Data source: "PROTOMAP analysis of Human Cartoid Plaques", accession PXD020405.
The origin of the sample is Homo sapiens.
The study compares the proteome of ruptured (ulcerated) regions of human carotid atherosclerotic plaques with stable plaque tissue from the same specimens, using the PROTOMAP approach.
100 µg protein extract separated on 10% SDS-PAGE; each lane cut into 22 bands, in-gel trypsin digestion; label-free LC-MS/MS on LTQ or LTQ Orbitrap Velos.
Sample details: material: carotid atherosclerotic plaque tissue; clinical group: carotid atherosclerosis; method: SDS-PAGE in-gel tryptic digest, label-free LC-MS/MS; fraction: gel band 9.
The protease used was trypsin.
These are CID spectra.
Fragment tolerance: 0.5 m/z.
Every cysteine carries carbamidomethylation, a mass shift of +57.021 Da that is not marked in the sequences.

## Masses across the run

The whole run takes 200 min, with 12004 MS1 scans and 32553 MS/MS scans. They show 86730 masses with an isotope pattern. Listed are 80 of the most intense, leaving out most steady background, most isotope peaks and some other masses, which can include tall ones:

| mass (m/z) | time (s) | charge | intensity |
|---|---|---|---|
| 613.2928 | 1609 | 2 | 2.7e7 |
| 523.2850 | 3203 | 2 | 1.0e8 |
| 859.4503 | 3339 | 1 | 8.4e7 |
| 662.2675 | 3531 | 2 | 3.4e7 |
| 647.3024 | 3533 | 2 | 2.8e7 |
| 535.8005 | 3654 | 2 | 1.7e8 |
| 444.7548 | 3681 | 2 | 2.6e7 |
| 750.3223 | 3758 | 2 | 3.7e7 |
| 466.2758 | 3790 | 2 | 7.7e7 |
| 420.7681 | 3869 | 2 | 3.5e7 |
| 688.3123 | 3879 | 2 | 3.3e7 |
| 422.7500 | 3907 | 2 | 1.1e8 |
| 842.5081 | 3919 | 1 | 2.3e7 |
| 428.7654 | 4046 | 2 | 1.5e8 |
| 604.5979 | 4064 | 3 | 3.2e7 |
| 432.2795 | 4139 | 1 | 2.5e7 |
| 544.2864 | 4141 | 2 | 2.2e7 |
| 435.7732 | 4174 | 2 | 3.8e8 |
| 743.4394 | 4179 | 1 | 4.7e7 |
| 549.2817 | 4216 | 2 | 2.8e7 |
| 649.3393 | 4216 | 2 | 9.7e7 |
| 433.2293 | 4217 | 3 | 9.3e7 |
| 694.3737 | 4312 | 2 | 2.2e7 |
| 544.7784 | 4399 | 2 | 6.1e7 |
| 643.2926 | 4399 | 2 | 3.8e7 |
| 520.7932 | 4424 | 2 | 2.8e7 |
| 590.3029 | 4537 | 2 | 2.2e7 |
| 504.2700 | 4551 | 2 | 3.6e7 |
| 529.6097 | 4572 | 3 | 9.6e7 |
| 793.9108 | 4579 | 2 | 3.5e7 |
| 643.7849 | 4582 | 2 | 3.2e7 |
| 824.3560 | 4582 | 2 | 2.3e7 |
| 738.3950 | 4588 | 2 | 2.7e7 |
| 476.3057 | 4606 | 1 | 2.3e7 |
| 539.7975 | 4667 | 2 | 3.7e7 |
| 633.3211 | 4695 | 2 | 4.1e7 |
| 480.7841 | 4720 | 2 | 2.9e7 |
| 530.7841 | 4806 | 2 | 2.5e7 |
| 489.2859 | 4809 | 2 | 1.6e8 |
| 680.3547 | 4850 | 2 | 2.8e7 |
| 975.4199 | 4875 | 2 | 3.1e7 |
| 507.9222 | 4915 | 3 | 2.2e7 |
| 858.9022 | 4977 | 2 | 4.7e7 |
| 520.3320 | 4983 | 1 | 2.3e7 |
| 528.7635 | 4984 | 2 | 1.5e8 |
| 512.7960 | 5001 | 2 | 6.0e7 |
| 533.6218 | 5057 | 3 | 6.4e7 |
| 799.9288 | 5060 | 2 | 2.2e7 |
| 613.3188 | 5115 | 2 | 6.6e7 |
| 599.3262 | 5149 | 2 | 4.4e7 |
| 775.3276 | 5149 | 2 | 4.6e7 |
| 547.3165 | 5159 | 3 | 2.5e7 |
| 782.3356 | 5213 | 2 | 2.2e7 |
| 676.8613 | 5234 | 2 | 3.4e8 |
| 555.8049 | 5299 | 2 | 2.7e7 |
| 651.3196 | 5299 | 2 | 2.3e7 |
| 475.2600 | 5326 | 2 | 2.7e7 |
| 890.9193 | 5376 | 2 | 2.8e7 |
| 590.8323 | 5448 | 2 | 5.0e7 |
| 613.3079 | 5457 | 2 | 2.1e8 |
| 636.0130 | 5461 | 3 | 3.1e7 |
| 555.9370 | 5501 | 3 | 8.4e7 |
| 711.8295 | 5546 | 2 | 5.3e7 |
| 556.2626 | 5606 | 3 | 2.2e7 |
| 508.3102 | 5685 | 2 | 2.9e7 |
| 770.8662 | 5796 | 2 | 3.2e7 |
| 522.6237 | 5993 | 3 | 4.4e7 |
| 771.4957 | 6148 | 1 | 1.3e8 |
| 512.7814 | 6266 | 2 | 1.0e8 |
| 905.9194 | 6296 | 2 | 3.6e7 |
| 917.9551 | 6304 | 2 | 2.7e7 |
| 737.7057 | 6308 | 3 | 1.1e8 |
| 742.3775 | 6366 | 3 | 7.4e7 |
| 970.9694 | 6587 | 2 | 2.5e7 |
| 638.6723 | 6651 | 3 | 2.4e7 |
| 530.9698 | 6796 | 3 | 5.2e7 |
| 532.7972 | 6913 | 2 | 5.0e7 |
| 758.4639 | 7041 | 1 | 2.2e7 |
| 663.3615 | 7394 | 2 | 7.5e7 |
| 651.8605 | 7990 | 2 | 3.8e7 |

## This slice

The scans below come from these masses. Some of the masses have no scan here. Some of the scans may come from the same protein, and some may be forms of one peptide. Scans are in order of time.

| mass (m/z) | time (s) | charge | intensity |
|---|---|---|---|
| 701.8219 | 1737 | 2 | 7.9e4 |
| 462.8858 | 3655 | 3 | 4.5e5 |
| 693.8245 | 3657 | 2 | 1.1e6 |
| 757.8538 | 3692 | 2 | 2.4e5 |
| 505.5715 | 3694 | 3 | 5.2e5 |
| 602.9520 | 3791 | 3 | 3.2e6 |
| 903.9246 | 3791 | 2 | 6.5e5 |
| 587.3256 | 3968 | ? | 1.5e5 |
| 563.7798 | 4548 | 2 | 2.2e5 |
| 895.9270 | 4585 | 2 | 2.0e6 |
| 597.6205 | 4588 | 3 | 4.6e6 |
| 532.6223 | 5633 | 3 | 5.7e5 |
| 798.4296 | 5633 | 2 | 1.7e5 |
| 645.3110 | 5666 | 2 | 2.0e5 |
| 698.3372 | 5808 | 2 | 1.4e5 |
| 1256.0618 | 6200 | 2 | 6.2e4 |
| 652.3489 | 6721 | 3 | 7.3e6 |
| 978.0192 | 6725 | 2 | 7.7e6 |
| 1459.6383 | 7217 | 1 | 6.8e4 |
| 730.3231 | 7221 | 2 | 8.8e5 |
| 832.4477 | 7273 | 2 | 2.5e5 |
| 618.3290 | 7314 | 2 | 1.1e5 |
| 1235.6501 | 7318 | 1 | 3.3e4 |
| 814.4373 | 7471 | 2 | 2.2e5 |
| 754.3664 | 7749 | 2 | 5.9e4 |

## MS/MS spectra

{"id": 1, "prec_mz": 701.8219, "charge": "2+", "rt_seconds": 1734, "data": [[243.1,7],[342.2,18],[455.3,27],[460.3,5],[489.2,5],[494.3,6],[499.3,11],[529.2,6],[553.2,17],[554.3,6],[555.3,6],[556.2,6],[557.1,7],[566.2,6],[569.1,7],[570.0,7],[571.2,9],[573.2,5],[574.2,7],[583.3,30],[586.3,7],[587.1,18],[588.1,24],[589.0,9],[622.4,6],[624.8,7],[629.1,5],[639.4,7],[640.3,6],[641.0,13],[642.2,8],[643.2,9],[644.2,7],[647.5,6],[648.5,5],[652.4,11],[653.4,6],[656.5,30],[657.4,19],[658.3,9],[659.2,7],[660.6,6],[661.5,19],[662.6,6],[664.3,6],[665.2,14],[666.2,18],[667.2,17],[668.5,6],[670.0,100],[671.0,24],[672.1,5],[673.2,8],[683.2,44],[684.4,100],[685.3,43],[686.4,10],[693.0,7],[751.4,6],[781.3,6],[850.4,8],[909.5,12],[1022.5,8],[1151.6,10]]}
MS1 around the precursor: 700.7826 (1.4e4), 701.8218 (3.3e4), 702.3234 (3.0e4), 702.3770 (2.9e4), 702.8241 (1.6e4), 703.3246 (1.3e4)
Marked peaks: 553.2 -> y5 | 652.4 -> y6 +V | 781.3 -> y7 +E | 909.5 -> y8 +Q | 455.3 -> y8++ | 1022.5 -> y9 +I | 1151.6 -> y10 +E | 494.3 -> b4 | 622.4 -> b5 +Q | 751.4 -> b6 +E | 850.4 -> b7 +V | 693.0 -> prec-H2O++ | 554.3 -> y5 iso1 | 653.4 -> y6 iso1
Best candidate: HNEIQEVGSSM[+15.9949]R
Confidence in the match: fairly confident
Close rivals: nothing close

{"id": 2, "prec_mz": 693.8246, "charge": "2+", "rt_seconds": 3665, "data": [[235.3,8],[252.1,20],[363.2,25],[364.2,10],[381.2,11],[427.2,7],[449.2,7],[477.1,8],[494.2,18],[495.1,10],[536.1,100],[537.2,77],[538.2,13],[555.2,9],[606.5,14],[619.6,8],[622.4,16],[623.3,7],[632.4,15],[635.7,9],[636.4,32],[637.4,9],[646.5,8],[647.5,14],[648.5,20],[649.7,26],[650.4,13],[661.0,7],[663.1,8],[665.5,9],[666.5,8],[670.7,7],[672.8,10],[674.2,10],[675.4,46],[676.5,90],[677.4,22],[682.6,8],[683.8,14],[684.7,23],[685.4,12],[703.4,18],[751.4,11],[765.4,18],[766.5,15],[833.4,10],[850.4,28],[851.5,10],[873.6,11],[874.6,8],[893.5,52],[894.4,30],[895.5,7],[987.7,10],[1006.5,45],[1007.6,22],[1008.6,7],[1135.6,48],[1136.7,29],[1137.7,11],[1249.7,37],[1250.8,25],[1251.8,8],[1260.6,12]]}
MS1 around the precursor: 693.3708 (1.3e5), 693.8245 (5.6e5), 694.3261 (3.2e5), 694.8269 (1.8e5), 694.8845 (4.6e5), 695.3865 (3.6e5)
Against scan 1, this peptide measures about 15.99 Da lighter. Shared peaks include scan 1's b4, b5, b6 and b7. Moved by the same mass: that scan's y6 to 636.4, y7 to 765.4, y8 to 893.5, y9 to 1006.5, y10 to 1135.6.
Marked peaks: 636.4 -> y6 | 765.4 -> y7 +E | 893.5 -> y8 +Q | 1006.5 -> y9 +I | 1135.6 -> y10 +E | 1249.7 -> y11 +N | 252.1 -> b2 +HN | 381.2 -> b3 +E | 494.2 -> b4 +I | 622.4 -> b5 +Q | 751.4 -> b6 +E | 850.4 -> b7 +V | 235.3 -> b2-NH3 | 363.2 -> b3-H2O | 833.4 -> b7-NH3 | 684.7 -> prec-H2O++ | 623.3 -> b5 iso1 | 637.4 -> y6 iso1 | 851.5 -> b7 iso1 | 894.4 -> y8 iso1 | 1007.6 -> y9 iso1 | 1136.7 -> y10 iso1 | 1250.8 -> y11 iso1
Best candidate: HNEIQEVGSSMR
Confidence in the match: confident
Close rivals: nothing close

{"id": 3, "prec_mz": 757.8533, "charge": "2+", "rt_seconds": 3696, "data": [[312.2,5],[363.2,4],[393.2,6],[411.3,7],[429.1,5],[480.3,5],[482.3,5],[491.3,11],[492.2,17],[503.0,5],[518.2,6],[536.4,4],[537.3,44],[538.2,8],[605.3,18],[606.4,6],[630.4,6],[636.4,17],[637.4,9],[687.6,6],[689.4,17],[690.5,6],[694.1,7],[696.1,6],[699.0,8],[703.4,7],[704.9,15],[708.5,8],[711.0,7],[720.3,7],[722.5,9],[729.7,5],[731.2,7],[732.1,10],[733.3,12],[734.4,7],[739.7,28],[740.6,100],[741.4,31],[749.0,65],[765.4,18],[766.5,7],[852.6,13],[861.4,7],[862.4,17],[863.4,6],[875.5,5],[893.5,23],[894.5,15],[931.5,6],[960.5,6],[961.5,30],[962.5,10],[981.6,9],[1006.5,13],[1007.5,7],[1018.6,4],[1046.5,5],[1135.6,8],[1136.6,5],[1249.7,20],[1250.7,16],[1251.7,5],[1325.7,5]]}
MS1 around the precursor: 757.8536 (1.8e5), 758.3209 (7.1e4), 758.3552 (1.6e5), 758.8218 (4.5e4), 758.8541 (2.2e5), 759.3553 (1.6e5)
Against scan 2, this peptide measures about 128.06 Da heavier. The peaks in common include that scan's y6, y7, y8, y9, y10 and y11.
Marked peaks: 393.2 -> y3 +SMR | 480.3 -> y4 +S | 537.3 -> y5 +G | 636.4 -> y6 +V | 765.4 -> y7 +E | 893.5 -> y8 +Q | 1006.5 -> y9 +I | 1135.6 -> y10 +E | 1249.7 -> y11 +N | 875.5 -> y8-H2O | 363.2 -> b3-NH3 | 491.3 -> b4-H2O | 492.2 -> b4-NH3 | 605.3 -> b5-NH3 | 733.3 -> b6-NH3 | 861.4 -> b7-H2O | 862.4 -> b7-NH3 | 960.5 -> b8-H2O | 961.5 -> b8-NH3 | 1018.6 -> b9-NH3 | 749.0 -> prec-H2O++ | 538.2 -> y5 iso1 | 606.4 -> b5-NH3 iso1 | 637.4 -> y6 iso1 | 734.4 -> b6-NH3 iso1 | 766.5 -> y7 iso1 | 863.4 -> b7-NH3 iso1 | 894.5 -> y8 iso1 | 962.5 -> b8-NH3 iso1 | 1136.6 -> y10 iso1 | 1250.7 -> y11 iso1
Best candidate: QHNEIQEVGSSMR
Confidence in the match: confident
Close rivals: nothing close

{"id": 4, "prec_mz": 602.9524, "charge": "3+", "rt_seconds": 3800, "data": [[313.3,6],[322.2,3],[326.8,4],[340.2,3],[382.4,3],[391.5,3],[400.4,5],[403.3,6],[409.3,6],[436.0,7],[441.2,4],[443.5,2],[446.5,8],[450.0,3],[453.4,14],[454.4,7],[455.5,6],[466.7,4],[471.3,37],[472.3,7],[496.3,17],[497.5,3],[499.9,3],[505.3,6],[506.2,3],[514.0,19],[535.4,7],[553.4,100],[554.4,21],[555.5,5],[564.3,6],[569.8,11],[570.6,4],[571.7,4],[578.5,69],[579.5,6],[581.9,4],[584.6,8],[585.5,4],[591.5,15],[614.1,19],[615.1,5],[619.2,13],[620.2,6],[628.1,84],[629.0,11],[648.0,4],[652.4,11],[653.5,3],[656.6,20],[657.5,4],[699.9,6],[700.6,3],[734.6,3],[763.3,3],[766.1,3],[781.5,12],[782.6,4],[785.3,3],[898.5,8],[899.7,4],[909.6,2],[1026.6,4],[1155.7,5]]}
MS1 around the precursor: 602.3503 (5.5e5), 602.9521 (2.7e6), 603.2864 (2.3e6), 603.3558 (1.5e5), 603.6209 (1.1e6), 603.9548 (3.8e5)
Compared with scan 1, this peptide measures about 404.21 Da heavier. Recurring here: that scan's y5, y6, y7 and y8. Moved by the same mass: that scan's b4 to 898.5 (b7 here), b5 to 1026.6 (b8 here), b6 to 1155.7 (b9 here).
Marked peaks: 322.2 -> y2 +M[+15.9949]R | 409.3 -> y3 +S | 496.3 -> y4 +S | 553.4 -> y5 +G | 652.4 -> y6 +V | 781.5 -> y7 +E | 909.6 -> y8 +Q | 766.1 -> y13++ | 898.5 -> b7 | 450.0 -> b7++ | 1026.6 -> b8 +Q | 514.0 -> b8++ | 1155.7 -> b9 +E | 578.5 -> b9++ | 628.1 -> b10++ +V | 656.6 -> b11++ +G | 535.4 -> y5-H2O | 446.5 -> y8-H2O++ | 569.8 -> b9-H2O++ or b9-NH3++ | 619.2 -> b10-H2O++ or b10-NH3++ | 554.4 -> y5 iso1 | 653.5 -> y6 iso1 | 782.6 -> y7 iso1 | 899.7 -> b7 iso1
Best candidate: YLQHNEIQEVGSSM[+15.9949]R
Confidence in the match: confident
Close rivals: nothing close

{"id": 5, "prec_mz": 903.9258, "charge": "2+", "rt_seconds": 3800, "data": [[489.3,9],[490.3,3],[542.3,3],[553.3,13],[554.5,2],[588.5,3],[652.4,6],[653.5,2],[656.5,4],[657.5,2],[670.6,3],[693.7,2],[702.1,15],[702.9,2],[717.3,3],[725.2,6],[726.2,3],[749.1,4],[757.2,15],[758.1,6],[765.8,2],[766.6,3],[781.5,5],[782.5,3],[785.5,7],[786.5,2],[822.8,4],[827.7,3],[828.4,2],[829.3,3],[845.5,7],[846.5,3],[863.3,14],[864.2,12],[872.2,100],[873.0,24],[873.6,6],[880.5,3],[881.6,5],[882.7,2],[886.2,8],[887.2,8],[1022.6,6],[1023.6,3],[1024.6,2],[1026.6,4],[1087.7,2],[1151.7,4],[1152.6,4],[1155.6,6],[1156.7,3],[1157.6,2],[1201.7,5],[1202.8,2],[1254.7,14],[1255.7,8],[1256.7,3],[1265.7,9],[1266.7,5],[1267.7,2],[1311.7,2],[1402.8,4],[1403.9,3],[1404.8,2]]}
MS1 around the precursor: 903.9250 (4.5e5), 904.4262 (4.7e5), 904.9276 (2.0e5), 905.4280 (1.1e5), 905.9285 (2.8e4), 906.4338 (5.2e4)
The same neutral mass as scan 4, in a different charge state and at about the same time. Shared peaks include scan 4's b8, b9, y5, y6 and y7.
Marked peaks: 553.3 -> y5 | 652.4 -> y6 +V | 781.5 -> y7 +E | 1022.6 -> y9 +IQ | 1151.7 -> y10 +E | 1265.7 -> y11 +N | 1402.8 -> y12 +H | 702.1 -> y12++ | 542.3 -> b4 | 656.5 -> b5 +N | 785.5 -> b6 +E | 1026.6 -> b8 +IQ | 1155.6 -> b9 +E | 1254.7 -> b10 +V | 1311.7 -> b11 +G | 880.5 -> b7-H2O | 881.6 -> b7-NH3 | 554.5 -> y5 iso1 | 653.5 -> y6 iso1 | 782.5 -> y7 iso1 | 786.5 -> b6 iso1 | 882.7 -> b7-NH3 iso1 | 1023.6 -> y9 iso1 | 1156.7 -> b9 iso1 | 1255.7 -> b10 iso1 | 1266.7 -> y11 iso1 | 1403.9 -> y12 iso1
Best candidate: YLQHNEIQEVGSSM[+15.9949]R
Confidence in the match: confident
Close rivals: nothing close

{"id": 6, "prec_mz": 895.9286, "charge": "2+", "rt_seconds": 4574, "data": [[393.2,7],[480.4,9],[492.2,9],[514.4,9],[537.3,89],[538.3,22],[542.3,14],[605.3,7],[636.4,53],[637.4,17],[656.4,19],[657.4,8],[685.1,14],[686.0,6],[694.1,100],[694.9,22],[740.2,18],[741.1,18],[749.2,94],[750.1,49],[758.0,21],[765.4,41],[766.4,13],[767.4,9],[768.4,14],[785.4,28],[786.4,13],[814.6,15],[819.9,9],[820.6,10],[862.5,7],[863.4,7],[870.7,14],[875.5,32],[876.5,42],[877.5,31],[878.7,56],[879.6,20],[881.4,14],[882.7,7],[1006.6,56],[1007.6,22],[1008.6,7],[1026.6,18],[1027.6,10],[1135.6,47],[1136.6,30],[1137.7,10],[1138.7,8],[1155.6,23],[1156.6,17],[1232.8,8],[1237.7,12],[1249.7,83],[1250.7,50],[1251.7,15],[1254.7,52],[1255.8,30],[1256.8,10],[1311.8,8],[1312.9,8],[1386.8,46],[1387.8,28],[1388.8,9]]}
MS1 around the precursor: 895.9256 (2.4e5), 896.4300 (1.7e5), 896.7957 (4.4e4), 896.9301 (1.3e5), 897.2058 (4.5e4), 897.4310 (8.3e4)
Relative to scan 4, the neutral mass is about 15.99 Da lighter. Recurring here: scan 4's b8 and b9. Moved by the same mass: that scan's y3 to 393.2, y4 to 480.4, y5 to 537.3, y6 to 636.4, y7 to 765.4.
Marked peaks: 393.2 -> y3 +SMR | 480.4 -> y4 +S | 537.3 -> y5 +G | 636.4 -> y6 +V | 765.4 -> y7 +E | 1006.6 -> y9 +IQ | 1135.6 -> y10 +E | 1249.7 -> y11 +N | 1386.8 -> y12 +H | 694.1 -> y12++ | 758.0 -> y13++ +Q | 814.6 -> y14++ +L | 542.3 -> b4 | 656.4 -> b5 +N | 785.4 -> b6 +E | 1026.6 -> b8 +IQ | 1155.6 -> b9 +E | 1254.7 -> b10 +V | 1311.8 -> b11 +G | 876.5 -> y8-NH3 | 1232.8 -> y11-NH3 | 768.4 -> b6-NH3 | 881.4 -> b7-NH3 | 1237.7 -> b10-NH3 | 514.4 -> a4 | 538.3 -> y5 iso1 | 637.4 -> y6 iso1 | 657.4 -> b5 iso1 | 766.4 -> y7 iso1 | 786.4 -> b6 iso1 | 1007.6 -> y9 iso1 | 1027.6 -> b8 iso1 | 1136.6 -> y10 iso1 | 1156.6 -> b9 iso1 | 1250.7 -> y11 iso1 | 1255.8 -> b10 iso1 | 1312.9 -> b11 iso1 | 1387.8 -> y12 iso1
Best candidate: YLQHNEIQEVGSSMR
Confidence in the match: confident
Close rivals: nothing close

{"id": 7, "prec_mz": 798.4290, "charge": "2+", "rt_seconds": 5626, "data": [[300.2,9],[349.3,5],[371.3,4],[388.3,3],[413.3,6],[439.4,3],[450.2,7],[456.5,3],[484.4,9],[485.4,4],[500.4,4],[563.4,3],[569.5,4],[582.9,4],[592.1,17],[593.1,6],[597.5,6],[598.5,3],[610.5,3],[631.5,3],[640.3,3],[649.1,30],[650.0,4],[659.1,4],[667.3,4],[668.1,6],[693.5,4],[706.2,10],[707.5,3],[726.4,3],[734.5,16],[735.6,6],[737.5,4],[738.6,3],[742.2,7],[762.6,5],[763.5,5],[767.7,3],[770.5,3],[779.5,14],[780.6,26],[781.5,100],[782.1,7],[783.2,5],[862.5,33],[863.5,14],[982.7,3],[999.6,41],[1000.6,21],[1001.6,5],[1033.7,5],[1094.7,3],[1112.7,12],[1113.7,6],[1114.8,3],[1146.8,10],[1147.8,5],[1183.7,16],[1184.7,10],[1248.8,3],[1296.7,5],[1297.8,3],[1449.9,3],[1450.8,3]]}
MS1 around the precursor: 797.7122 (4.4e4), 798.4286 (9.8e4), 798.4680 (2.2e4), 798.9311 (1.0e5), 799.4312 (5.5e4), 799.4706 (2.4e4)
Marked peaks: 349.3 -> y3 +SDK | 450.2 -> y4 +T | 563.4 -> y5 +I | 862.5 -> y8 +GNQ | 999.6 -> y9 +H | 500.4 -> y9++ | 1112.7 -> y10 +L | 1183.7 -> y11 +A | 1296.7 -> y12 +I | 649.1 -> y12++ | 300.2 -> b2 +LW | 413.3 -> b3 +I | 484.4 -> b4 +A | 597.5 -> b5 +L | 734.5 -> b6 +H | 1033.7 -> b9 +GNQ | 1146.8 -> b10 +I | 1449.9 -> b13 +TSD | 1094.7 -> y10-H2O | 456.5 -> a4 | 569.5 -> a5 | 485.4 -> b4 iso1 | 598.5 -> b5 iso1 | 735.6 -> b6 iso1 | 863.5 -> y8 iso1 | 1000.6 -> y9 iso1 | 1113.7 -> y10 iso1 | 1147.8 -> b10 iso1 | 1184.7 -> y11 iso1 | 1297.8 -> y12 iso1 | 1450.8 -> b13 iso1
Best candidate: LWIALHGNQITSDK
Confidence in the match: confident
Close rivals: nothing close

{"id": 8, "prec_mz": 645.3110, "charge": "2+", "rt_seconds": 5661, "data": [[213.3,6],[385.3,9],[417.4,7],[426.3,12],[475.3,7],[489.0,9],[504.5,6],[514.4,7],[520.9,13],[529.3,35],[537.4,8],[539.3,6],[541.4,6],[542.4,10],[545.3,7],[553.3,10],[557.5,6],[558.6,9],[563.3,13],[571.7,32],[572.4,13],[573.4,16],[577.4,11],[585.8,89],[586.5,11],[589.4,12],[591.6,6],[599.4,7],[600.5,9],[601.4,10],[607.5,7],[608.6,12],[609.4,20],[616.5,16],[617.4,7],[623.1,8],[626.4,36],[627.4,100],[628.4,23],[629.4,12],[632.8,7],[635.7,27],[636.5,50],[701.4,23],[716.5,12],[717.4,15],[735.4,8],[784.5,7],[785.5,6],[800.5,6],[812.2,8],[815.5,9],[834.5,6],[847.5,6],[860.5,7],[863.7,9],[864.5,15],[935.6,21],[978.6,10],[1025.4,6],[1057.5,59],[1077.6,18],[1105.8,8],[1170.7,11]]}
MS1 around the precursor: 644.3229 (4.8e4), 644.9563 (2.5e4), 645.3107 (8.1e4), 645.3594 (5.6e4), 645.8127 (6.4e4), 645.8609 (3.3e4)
Marked peaks: 475.3 -> y4 | 589.4 -> y5 +N | 717.4 -> y6 +Q | 864.5 -> y7 +F | 426.3 -> b3 +YVY | 573.4 -> b4 +F | 701.4 -> b5 +Q | 815.5 -> b6 +N | 1057.5 -> b8 +NQ | 1170.7 -> b9 +I | 572.4 -> y5-NH3 | 847.5 -> y7-NH3 | 545.3 -> a4 | 636.5 -> prec-H2O++
Best candidate: YVYFQNNQIT
Confidence in the match: confident
Close rivals: nothing close

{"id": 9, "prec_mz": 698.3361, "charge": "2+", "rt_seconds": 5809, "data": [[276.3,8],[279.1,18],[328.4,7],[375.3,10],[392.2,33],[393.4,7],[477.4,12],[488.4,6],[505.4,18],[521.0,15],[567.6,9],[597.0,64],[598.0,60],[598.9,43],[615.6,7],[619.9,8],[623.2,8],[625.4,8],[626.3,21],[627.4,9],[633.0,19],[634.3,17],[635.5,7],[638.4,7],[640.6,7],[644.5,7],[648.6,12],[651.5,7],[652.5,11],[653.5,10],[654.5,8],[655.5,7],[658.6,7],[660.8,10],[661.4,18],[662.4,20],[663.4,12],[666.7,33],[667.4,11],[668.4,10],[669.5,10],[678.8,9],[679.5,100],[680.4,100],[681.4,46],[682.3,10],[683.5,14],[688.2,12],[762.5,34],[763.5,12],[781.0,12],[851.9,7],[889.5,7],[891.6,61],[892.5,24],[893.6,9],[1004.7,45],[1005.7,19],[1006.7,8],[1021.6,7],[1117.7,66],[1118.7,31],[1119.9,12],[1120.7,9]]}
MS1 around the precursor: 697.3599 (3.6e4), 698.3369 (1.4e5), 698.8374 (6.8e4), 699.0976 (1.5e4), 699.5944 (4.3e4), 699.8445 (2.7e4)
Marked peaks: 276.3 -> y2 +EK | 375.3 -> y3 +V | 488.4 -> y4 +L | 648.6 -> y5 +C | 762.5 -> y6 +N | 891.6 -> y7 +E | 1004.7 -> y8 +L | 1117.7 -> y9 +L | 633.0 -> y10++ +M[+15.9949] | 279.1 -> b2 +MM[+15.9949] | 392.2 -> b3 +L | 505.4 -> b4 +L | 634.3 -> b5 +E | 1021.6 -> b8 +NCL | 477.4 -> a4 | 393.4 -> b3 iso1 | 635.5 -> b5 iso1 | 763.5 -> y6 iso1 | 892.5 -> y7 iso1 | 1005.7 -> y8 iso1 | 1118.7 -> y9 iso1
Best candidate: MM[+15.9949]LLENCLVEK
Confidence in the match: leaning
Close rivals: M[+15.9949]MLLENCLVEK, doubtful
These differ only in where the modification sits.

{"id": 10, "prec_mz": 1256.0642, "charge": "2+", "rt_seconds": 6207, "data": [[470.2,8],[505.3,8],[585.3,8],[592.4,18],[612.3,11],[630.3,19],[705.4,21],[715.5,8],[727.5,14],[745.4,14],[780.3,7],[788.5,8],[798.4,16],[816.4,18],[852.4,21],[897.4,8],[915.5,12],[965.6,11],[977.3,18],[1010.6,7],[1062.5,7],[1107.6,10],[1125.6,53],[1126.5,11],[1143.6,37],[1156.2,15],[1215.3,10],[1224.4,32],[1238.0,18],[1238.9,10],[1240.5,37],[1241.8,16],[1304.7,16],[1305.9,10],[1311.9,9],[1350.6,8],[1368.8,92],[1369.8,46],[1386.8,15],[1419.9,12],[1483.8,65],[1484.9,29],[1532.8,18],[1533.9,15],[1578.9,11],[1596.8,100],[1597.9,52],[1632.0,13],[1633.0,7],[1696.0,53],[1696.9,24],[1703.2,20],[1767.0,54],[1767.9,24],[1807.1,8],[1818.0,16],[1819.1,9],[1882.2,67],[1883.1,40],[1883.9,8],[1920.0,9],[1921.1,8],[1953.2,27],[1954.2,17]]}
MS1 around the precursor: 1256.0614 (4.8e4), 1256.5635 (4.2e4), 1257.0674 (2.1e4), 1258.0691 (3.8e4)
Marked peaks: 505.3 -> y5 | 592.4 -> y6 +S | 705.4 -> y7 +L | 852.4 -> y8 +M[+15.9949] | 965.6 -> y9 +I | 1125.6 -> y10 +C | 1240.5 -> y11 +D | 1311.9 -> y12 +A | 1368.8 -> y13 +G | 1483.8 -> y14 +D | 1596.8 -> y15 +L | 1696.0 -> y16 +V | 1767.0 -> y17 +A | 1882.2 -> y18 +N[+0.9840] | 1953.2 -> y19 +A | 977.3 -> y19++ | 1156.2 -> y23++ | 630.3 -> b7 | 745.4 -> b8 +N[+0.9840] | 816.4 -> b9 +A | 915.5 -> b10 +V | 1143.6 -> b12 +LD | 1386.8 -> b15 +GAD | 1807.1 -> b18 +CIM[+15.9949] | 1920.0 -> b19 +L | 1107.6 -> y10-H2O | 1350.6 -> y13-H2O | 1578.9 -> y15-H2O | 612.3 -> b7-H2O | 727.5 -> b8-H2O | 798.4 -> b9-H2O | 897.4 -> b10-H2O | 1010.6 -> b11-H2O | 788.5 -> a9 | 1126.5 -> y10 iso1 | 1369.8 -> y13 iso1 | 1484.9 -> y14 iso1 | 1597.9 -> y15 iso1 | 1696.9 -> y16 iso1 | 1767.9 -> y17 iso1 | 1883.1 -> y18 iso1 | 1921.1 -> b19 iso1 | 1954.2 -> y19 iso1
Best candidate: AEGSDVAN[+0.9840]AVLDGADCIM[+15.9949]LSGETAK
Confidence in the match: confident
Close rivals: nothing close

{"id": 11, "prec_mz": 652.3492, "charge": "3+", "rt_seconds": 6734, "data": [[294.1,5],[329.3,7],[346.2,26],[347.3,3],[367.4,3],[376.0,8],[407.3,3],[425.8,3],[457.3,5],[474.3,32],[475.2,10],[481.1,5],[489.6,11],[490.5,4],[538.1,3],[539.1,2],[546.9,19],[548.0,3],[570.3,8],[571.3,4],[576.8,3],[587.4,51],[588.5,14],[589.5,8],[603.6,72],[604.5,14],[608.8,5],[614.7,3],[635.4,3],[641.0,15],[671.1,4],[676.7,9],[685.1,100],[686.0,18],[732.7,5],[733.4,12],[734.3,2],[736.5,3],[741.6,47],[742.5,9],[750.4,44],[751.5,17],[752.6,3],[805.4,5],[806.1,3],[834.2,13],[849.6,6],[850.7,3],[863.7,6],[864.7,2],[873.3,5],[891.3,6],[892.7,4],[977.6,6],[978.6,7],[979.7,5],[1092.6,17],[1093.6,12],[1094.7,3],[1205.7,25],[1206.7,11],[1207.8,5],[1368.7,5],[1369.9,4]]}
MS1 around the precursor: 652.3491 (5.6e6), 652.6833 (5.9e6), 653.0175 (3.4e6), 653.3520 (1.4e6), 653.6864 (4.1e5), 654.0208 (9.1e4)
Marked peaks: 346.2 -> y3 +GNR | 474.3 -> y4 +Q | 587.4 -> y5 +L | 750.4 -> y6 +Y | 376.0 -> y6++ | 977.6 -> y8 +NL | 407.3 -> b4 | 736.5 -> b7 +NTN | 849.6 -> b8 +L | 978.6 -> b9 +E | 1092.6 -> b10 +N | 546.9 -> b10++ | 1205.7 -> b11 +L | 603.6 -> b11++ | 1368.7 -> b12 +Y | 685.1 -> b12++ | 741.6 -> b13++ +L | 834.2 -> b15++ +QG | 329.3 -> y3-NH3 | 457.3 -> y4-NH3 | 570.3 -> y5-NH3 | 733.4 -> y6-NH3 | 489.6 -> y8++ or b9++ | 475.2 -> y4 iso1 | 588.5 -> y5 iso1 | 734.3 -> y6-NH3 iso1 | 751.5 -> y6 iso1 | 850.7 -> b8 iso1 | 979.7 -> b9 iso1 | 1093.6 -> b10 iso1 | 1206.7 -> b11 iso1 | 1369.9 -> b12 iso1
Best candidate: IPPVNTNLENLYLQGNR
Confidence in the match: confident
Close rivals: nothing close

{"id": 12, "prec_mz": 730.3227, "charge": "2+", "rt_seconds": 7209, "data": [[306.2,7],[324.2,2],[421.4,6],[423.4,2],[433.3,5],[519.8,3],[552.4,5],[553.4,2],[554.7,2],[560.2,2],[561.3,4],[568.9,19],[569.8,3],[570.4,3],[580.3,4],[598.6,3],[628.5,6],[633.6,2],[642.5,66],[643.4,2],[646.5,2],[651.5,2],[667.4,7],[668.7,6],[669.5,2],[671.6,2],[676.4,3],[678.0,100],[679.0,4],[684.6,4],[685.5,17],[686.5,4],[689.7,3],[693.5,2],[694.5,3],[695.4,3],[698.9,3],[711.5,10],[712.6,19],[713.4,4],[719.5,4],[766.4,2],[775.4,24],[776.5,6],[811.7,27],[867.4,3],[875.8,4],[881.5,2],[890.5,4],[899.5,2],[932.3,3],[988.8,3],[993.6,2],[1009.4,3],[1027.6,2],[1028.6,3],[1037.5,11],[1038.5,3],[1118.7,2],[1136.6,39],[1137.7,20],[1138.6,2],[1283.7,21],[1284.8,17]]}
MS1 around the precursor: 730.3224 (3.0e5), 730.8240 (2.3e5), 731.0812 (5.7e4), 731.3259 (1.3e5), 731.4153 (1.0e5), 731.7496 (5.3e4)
Marked peaks: 324.2 -> y3 +FAS | 423.4 -> y4 +V | 570.4 -> y5 +M[+15.9949] | 685.5 -> y6 +D | 899.5 -> y8 +DV | 1027.6 -> y9 +Q | 433.3 -> b4 | 561.3 -> b5 +Q | 676.4 -> b6 +D | 775.4 -> b7 +V | 890.5 -> b8 +D | 1037.5 -> b9 +M[+15.9949] | 1136.6 -> b10 +V | 1283.7 -> b11 +F | 306.2 -> y3-H2O | 552.4 -> y5-H2O | 667.4 -> y6-H2O | 766.4 -> y7-H2O | 881.5 -> y8-H2O | 686.5 -> y6 iso1 | 776.5 -> b7 iso1 | 1038.5 -> b9 iso1 | 1137.7 -> b10 iso1 | 1284.8 -> b11 iso1
Best candidate: FGVEQDVDM[+15.9949]VFAS
Confidence in the match: confident
Close rivals: nothing close

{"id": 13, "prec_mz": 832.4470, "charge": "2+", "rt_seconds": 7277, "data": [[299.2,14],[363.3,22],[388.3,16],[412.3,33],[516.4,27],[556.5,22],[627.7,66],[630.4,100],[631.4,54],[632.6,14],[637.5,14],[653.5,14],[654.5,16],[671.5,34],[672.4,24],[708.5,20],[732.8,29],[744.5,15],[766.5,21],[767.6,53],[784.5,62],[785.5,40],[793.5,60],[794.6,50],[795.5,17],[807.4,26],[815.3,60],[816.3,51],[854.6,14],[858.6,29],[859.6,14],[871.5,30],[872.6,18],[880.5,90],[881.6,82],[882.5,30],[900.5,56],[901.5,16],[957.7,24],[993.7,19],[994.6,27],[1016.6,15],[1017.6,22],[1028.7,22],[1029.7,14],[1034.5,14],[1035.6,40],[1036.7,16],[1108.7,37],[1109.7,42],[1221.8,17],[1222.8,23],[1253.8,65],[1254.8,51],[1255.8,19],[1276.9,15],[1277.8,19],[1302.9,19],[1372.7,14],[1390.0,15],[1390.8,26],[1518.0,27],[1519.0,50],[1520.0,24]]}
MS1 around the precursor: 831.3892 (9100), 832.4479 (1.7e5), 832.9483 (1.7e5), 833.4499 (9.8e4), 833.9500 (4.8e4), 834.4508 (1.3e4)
Marked peaks: 388.3 -> y3 +LQK | 516.4 -> y4 +Q | 630.4 -> y5 +N | 793.5 -> y6 +Y | 880.5 -> y7 +S | 993.7 -> y8 +L | 1108.7 -> y9 +D | 1221.8 -> y10 +L | 556.5 -> b5 | 671.5 -> b6 +D | 784.5 -> b7 +L | 871.5 -> b8 +S | 1034.5 -> b9 +Y | 1518.0 -> b13 | 653.5 -> b6-H2O | 766.5 -> b7-H2O | 1016.6 -> b9-H2O | 1372.7 -> b12-NH3 | 631.4 -> y5 iso1 | 785.5 -> b7 iso1 | 872.6 -> b8 iso1
Best candidate: SLLELDLSYNQLQK
Confidence in the match: confident
Close rivals: nothing close

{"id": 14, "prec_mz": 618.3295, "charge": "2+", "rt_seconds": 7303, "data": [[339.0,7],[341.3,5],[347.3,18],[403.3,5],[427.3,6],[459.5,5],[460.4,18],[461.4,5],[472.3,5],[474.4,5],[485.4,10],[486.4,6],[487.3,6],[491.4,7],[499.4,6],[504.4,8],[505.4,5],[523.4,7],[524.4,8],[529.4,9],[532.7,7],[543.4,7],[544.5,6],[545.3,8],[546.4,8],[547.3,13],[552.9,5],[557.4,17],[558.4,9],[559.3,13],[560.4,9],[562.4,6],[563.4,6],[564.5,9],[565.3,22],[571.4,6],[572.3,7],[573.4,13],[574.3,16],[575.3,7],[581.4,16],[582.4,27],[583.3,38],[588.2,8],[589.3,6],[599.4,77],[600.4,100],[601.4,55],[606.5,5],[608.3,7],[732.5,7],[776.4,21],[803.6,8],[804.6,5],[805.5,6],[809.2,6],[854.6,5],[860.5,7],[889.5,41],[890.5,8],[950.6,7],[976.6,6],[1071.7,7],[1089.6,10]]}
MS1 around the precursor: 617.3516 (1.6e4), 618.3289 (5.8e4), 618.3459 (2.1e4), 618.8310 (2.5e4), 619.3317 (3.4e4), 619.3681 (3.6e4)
Marked peaks: 347.3 -> y3 +SLQ | 460.4 -> y4 +I | 573.4 -> y5 +L | 860.5 -> y8 +DDG | 491.4 -> b4 | 776.4 -> b7 +DGL | 889.5 -> b8 +I | 976.6 -> b9 +S | 1089.6 -> b10 +L | 1071.7 -> b10-H2O | 461.4 -> y4 iso1 | 890.5 -> b8 iso1
Best candidate: IYVDDGLISLQ
Confidence in the match: fairly confident
Close rivals: nothing close

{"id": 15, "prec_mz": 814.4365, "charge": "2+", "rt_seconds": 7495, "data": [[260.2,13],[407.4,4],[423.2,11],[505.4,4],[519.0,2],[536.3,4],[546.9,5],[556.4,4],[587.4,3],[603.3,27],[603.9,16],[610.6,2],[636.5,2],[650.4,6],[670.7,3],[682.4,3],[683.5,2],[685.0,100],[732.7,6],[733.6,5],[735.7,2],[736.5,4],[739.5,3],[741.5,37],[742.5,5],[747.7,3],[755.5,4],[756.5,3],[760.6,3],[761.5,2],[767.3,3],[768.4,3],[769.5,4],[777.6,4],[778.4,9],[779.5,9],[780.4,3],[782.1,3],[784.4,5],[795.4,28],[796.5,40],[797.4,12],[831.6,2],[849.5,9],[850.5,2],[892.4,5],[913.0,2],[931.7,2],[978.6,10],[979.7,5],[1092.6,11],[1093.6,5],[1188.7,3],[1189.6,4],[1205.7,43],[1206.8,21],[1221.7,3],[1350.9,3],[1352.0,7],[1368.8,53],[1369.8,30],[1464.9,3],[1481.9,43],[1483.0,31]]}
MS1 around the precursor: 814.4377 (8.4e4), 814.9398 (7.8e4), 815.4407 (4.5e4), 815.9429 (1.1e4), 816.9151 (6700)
Compared with scan 11, this peptide measures about 327.17 Da lighter. Shared peaks include that scan's b4, b7, b8, b9, b10, b11 and b12. Shifted by that mass: that scan's y5 to 260.2 (y2 here), y6 to 423.2 (y3 here), y8 to 650.4 (y5 here).
Marked peaks: 260.2 -> y2 +LQ | 423.2 -> y3 +Y | 536.3 -> y4 +L | 650.4 -> y5 +N | 779.5 -> y6 +E | 1221.7 -> y10 | 407.4 -> b4 | 736.5 -> b7 +NTN | 849.5 -> b8 +L | 978.6 -> b9 +E | 1092.6 -> b10 +N | 1205.7 -> b11 +L | 1368.8 -> b12 +Y | 1481.9 -> b13 +L | 831.6 -> b8-H2O | 1188.7 -> b11-NH3 | 1350.9 -> b12-H2O | 1464.9 -> b13-NH3 | 780.4 -> y6 iso1 | 850.5 -> b8 iso1 | 979.7 -> b9 iso1 | 1093.6 -> b10 iso1 | 1206.8 -> b11 iso1 | 1369.8 -> b12 iso1 | 1483.0 -> b13 iso1
Best candidate: IPPVNTNLENLYLQ
Confidence in the match: confident
Close rivals: nothing close

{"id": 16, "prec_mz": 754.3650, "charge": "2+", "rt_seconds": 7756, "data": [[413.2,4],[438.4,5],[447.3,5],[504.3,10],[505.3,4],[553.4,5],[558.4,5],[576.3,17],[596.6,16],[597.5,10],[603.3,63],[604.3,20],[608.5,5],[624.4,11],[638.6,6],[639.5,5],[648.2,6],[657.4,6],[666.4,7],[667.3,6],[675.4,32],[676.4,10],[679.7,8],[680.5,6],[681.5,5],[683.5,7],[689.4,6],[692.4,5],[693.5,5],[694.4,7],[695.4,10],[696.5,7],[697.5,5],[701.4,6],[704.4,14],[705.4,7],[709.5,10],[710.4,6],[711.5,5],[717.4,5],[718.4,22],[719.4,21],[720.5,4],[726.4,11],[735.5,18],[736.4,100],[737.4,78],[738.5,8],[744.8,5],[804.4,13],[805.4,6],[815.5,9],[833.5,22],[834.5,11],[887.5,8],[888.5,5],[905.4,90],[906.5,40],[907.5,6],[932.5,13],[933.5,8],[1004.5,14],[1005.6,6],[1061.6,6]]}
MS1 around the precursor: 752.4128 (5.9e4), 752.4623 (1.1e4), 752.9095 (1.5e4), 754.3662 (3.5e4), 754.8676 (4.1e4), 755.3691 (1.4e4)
Marked peaks: 447.3 -> y5 | 576.3 -> y6 +E | 675.4 -> y7 +V | 804.4 -> y8 +E | 905.4 -> y9 +T | 1004.5 -> y10 +V | 504.3 -> b5 | 603.3 -> b6 +V | 704.4 -> b7 +T | 833.5 -> b8 +E | 932.5 -> b9 +V | 1061.6 -> b10 +E | 657.4 -> y7-H2O | 887.5 -> y9-H2O | 505.3 -> b5 iso1 | 604.3 -> b6 iso1 | 676.4 -> y7 iso1 | 705.4 -> b7 iso1 | 805.4 -> y8 iso1 | 834.5 -> b8 iso1 | 906.5 -> y9 iso1 | 933.5 -> b9 iso1 | 1005.6 -> y10 iso1
Best candidate: GADFLVTEVENGGSL
Confidence in the match: fairly confident
Close rivals: nothing close

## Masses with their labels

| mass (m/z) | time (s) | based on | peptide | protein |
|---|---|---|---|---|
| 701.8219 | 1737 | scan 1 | HNEIQEVGSSM[+15.9949]R | FMOD |
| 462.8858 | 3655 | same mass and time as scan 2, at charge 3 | HNEIQEVGSSMR | FMOD |
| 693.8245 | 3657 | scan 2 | HNEIQEVGSSMR | FMOD |
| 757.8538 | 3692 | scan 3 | QHNEIQEVGSSMR | FMOD |
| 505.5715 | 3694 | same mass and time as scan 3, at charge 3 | QHNEIQEVGSSMR | FMOD |
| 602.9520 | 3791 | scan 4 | YLQHNEIQEVGSSM[+15.9949]R | FMOD |
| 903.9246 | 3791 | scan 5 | YLQHNEIQEVGSSM[+15.9949]R | FMOD |
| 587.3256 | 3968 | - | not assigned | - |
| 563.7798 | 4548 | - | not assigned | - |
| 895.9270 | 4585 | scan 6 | YLQHNEIQEVGSSMR | FMOD |
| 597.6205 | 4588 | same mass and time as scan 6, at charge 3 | YLQHNEIQEVGSSMR | FMOD |
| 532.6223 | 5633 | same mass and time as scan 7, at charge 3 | LWIALHGNQITSDK | FMOD |
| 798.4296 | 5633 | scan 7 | LWIALHGNQITSDK | FMOD |
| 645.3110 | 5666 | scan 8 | YVYFQNNQIT | FMOD |
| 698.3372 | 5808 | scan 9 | MM[+15.9949]LLENCLVEK (site uncertain) | SFRP4 |
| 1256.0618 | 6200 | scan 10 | AEGSDVAN[+0.9840]AVLDGADCIM[+15.9949]LSGETAK | PKM |
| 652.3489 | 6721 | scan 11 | IPPVNTNLENLYLQGNR | FMOD |
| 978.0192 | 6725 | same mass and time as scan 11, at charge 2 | IPPVNTNLENLYLQGNR | FMOD |
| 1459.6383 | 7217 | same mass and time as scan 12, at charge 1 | FGVEQDVDM[+15.9949]VFAS | PKM |
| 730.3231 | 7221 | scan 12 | FGVEQDVDM[+15.9949]VFAS | PKM |
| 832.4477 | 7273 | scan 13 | SLLELDLSYNQLQK | FMOD |
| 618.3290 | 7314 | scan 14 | IYVDDGLISLQ | PKM |
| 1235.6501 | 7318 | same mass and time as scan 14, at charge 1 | IYVDDGLISLQ | PKM |
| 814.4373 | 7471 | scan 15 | IPPVNTNLENLYLQ | FMOD |
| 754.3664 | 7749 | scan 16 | GADFLVTEVENGGSL | PKM |

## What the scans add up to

- Scans 1, 2, 3, 4, 5, 6, 7, 8, 11, 13 and 15: 8 peptides of Fibromodulin (FMOD, Q06828). These scans cover residues 109-118, 132-145, 206-220 and 294-324 of its 376 residues.
- Scans 10, 12, 14 and 16: 4 peptides of Pyruvate kinase PKM (PKM, P14618). These scans cover residues 174-184, 189-203, 231-243 and 343-367 of its 531 residues.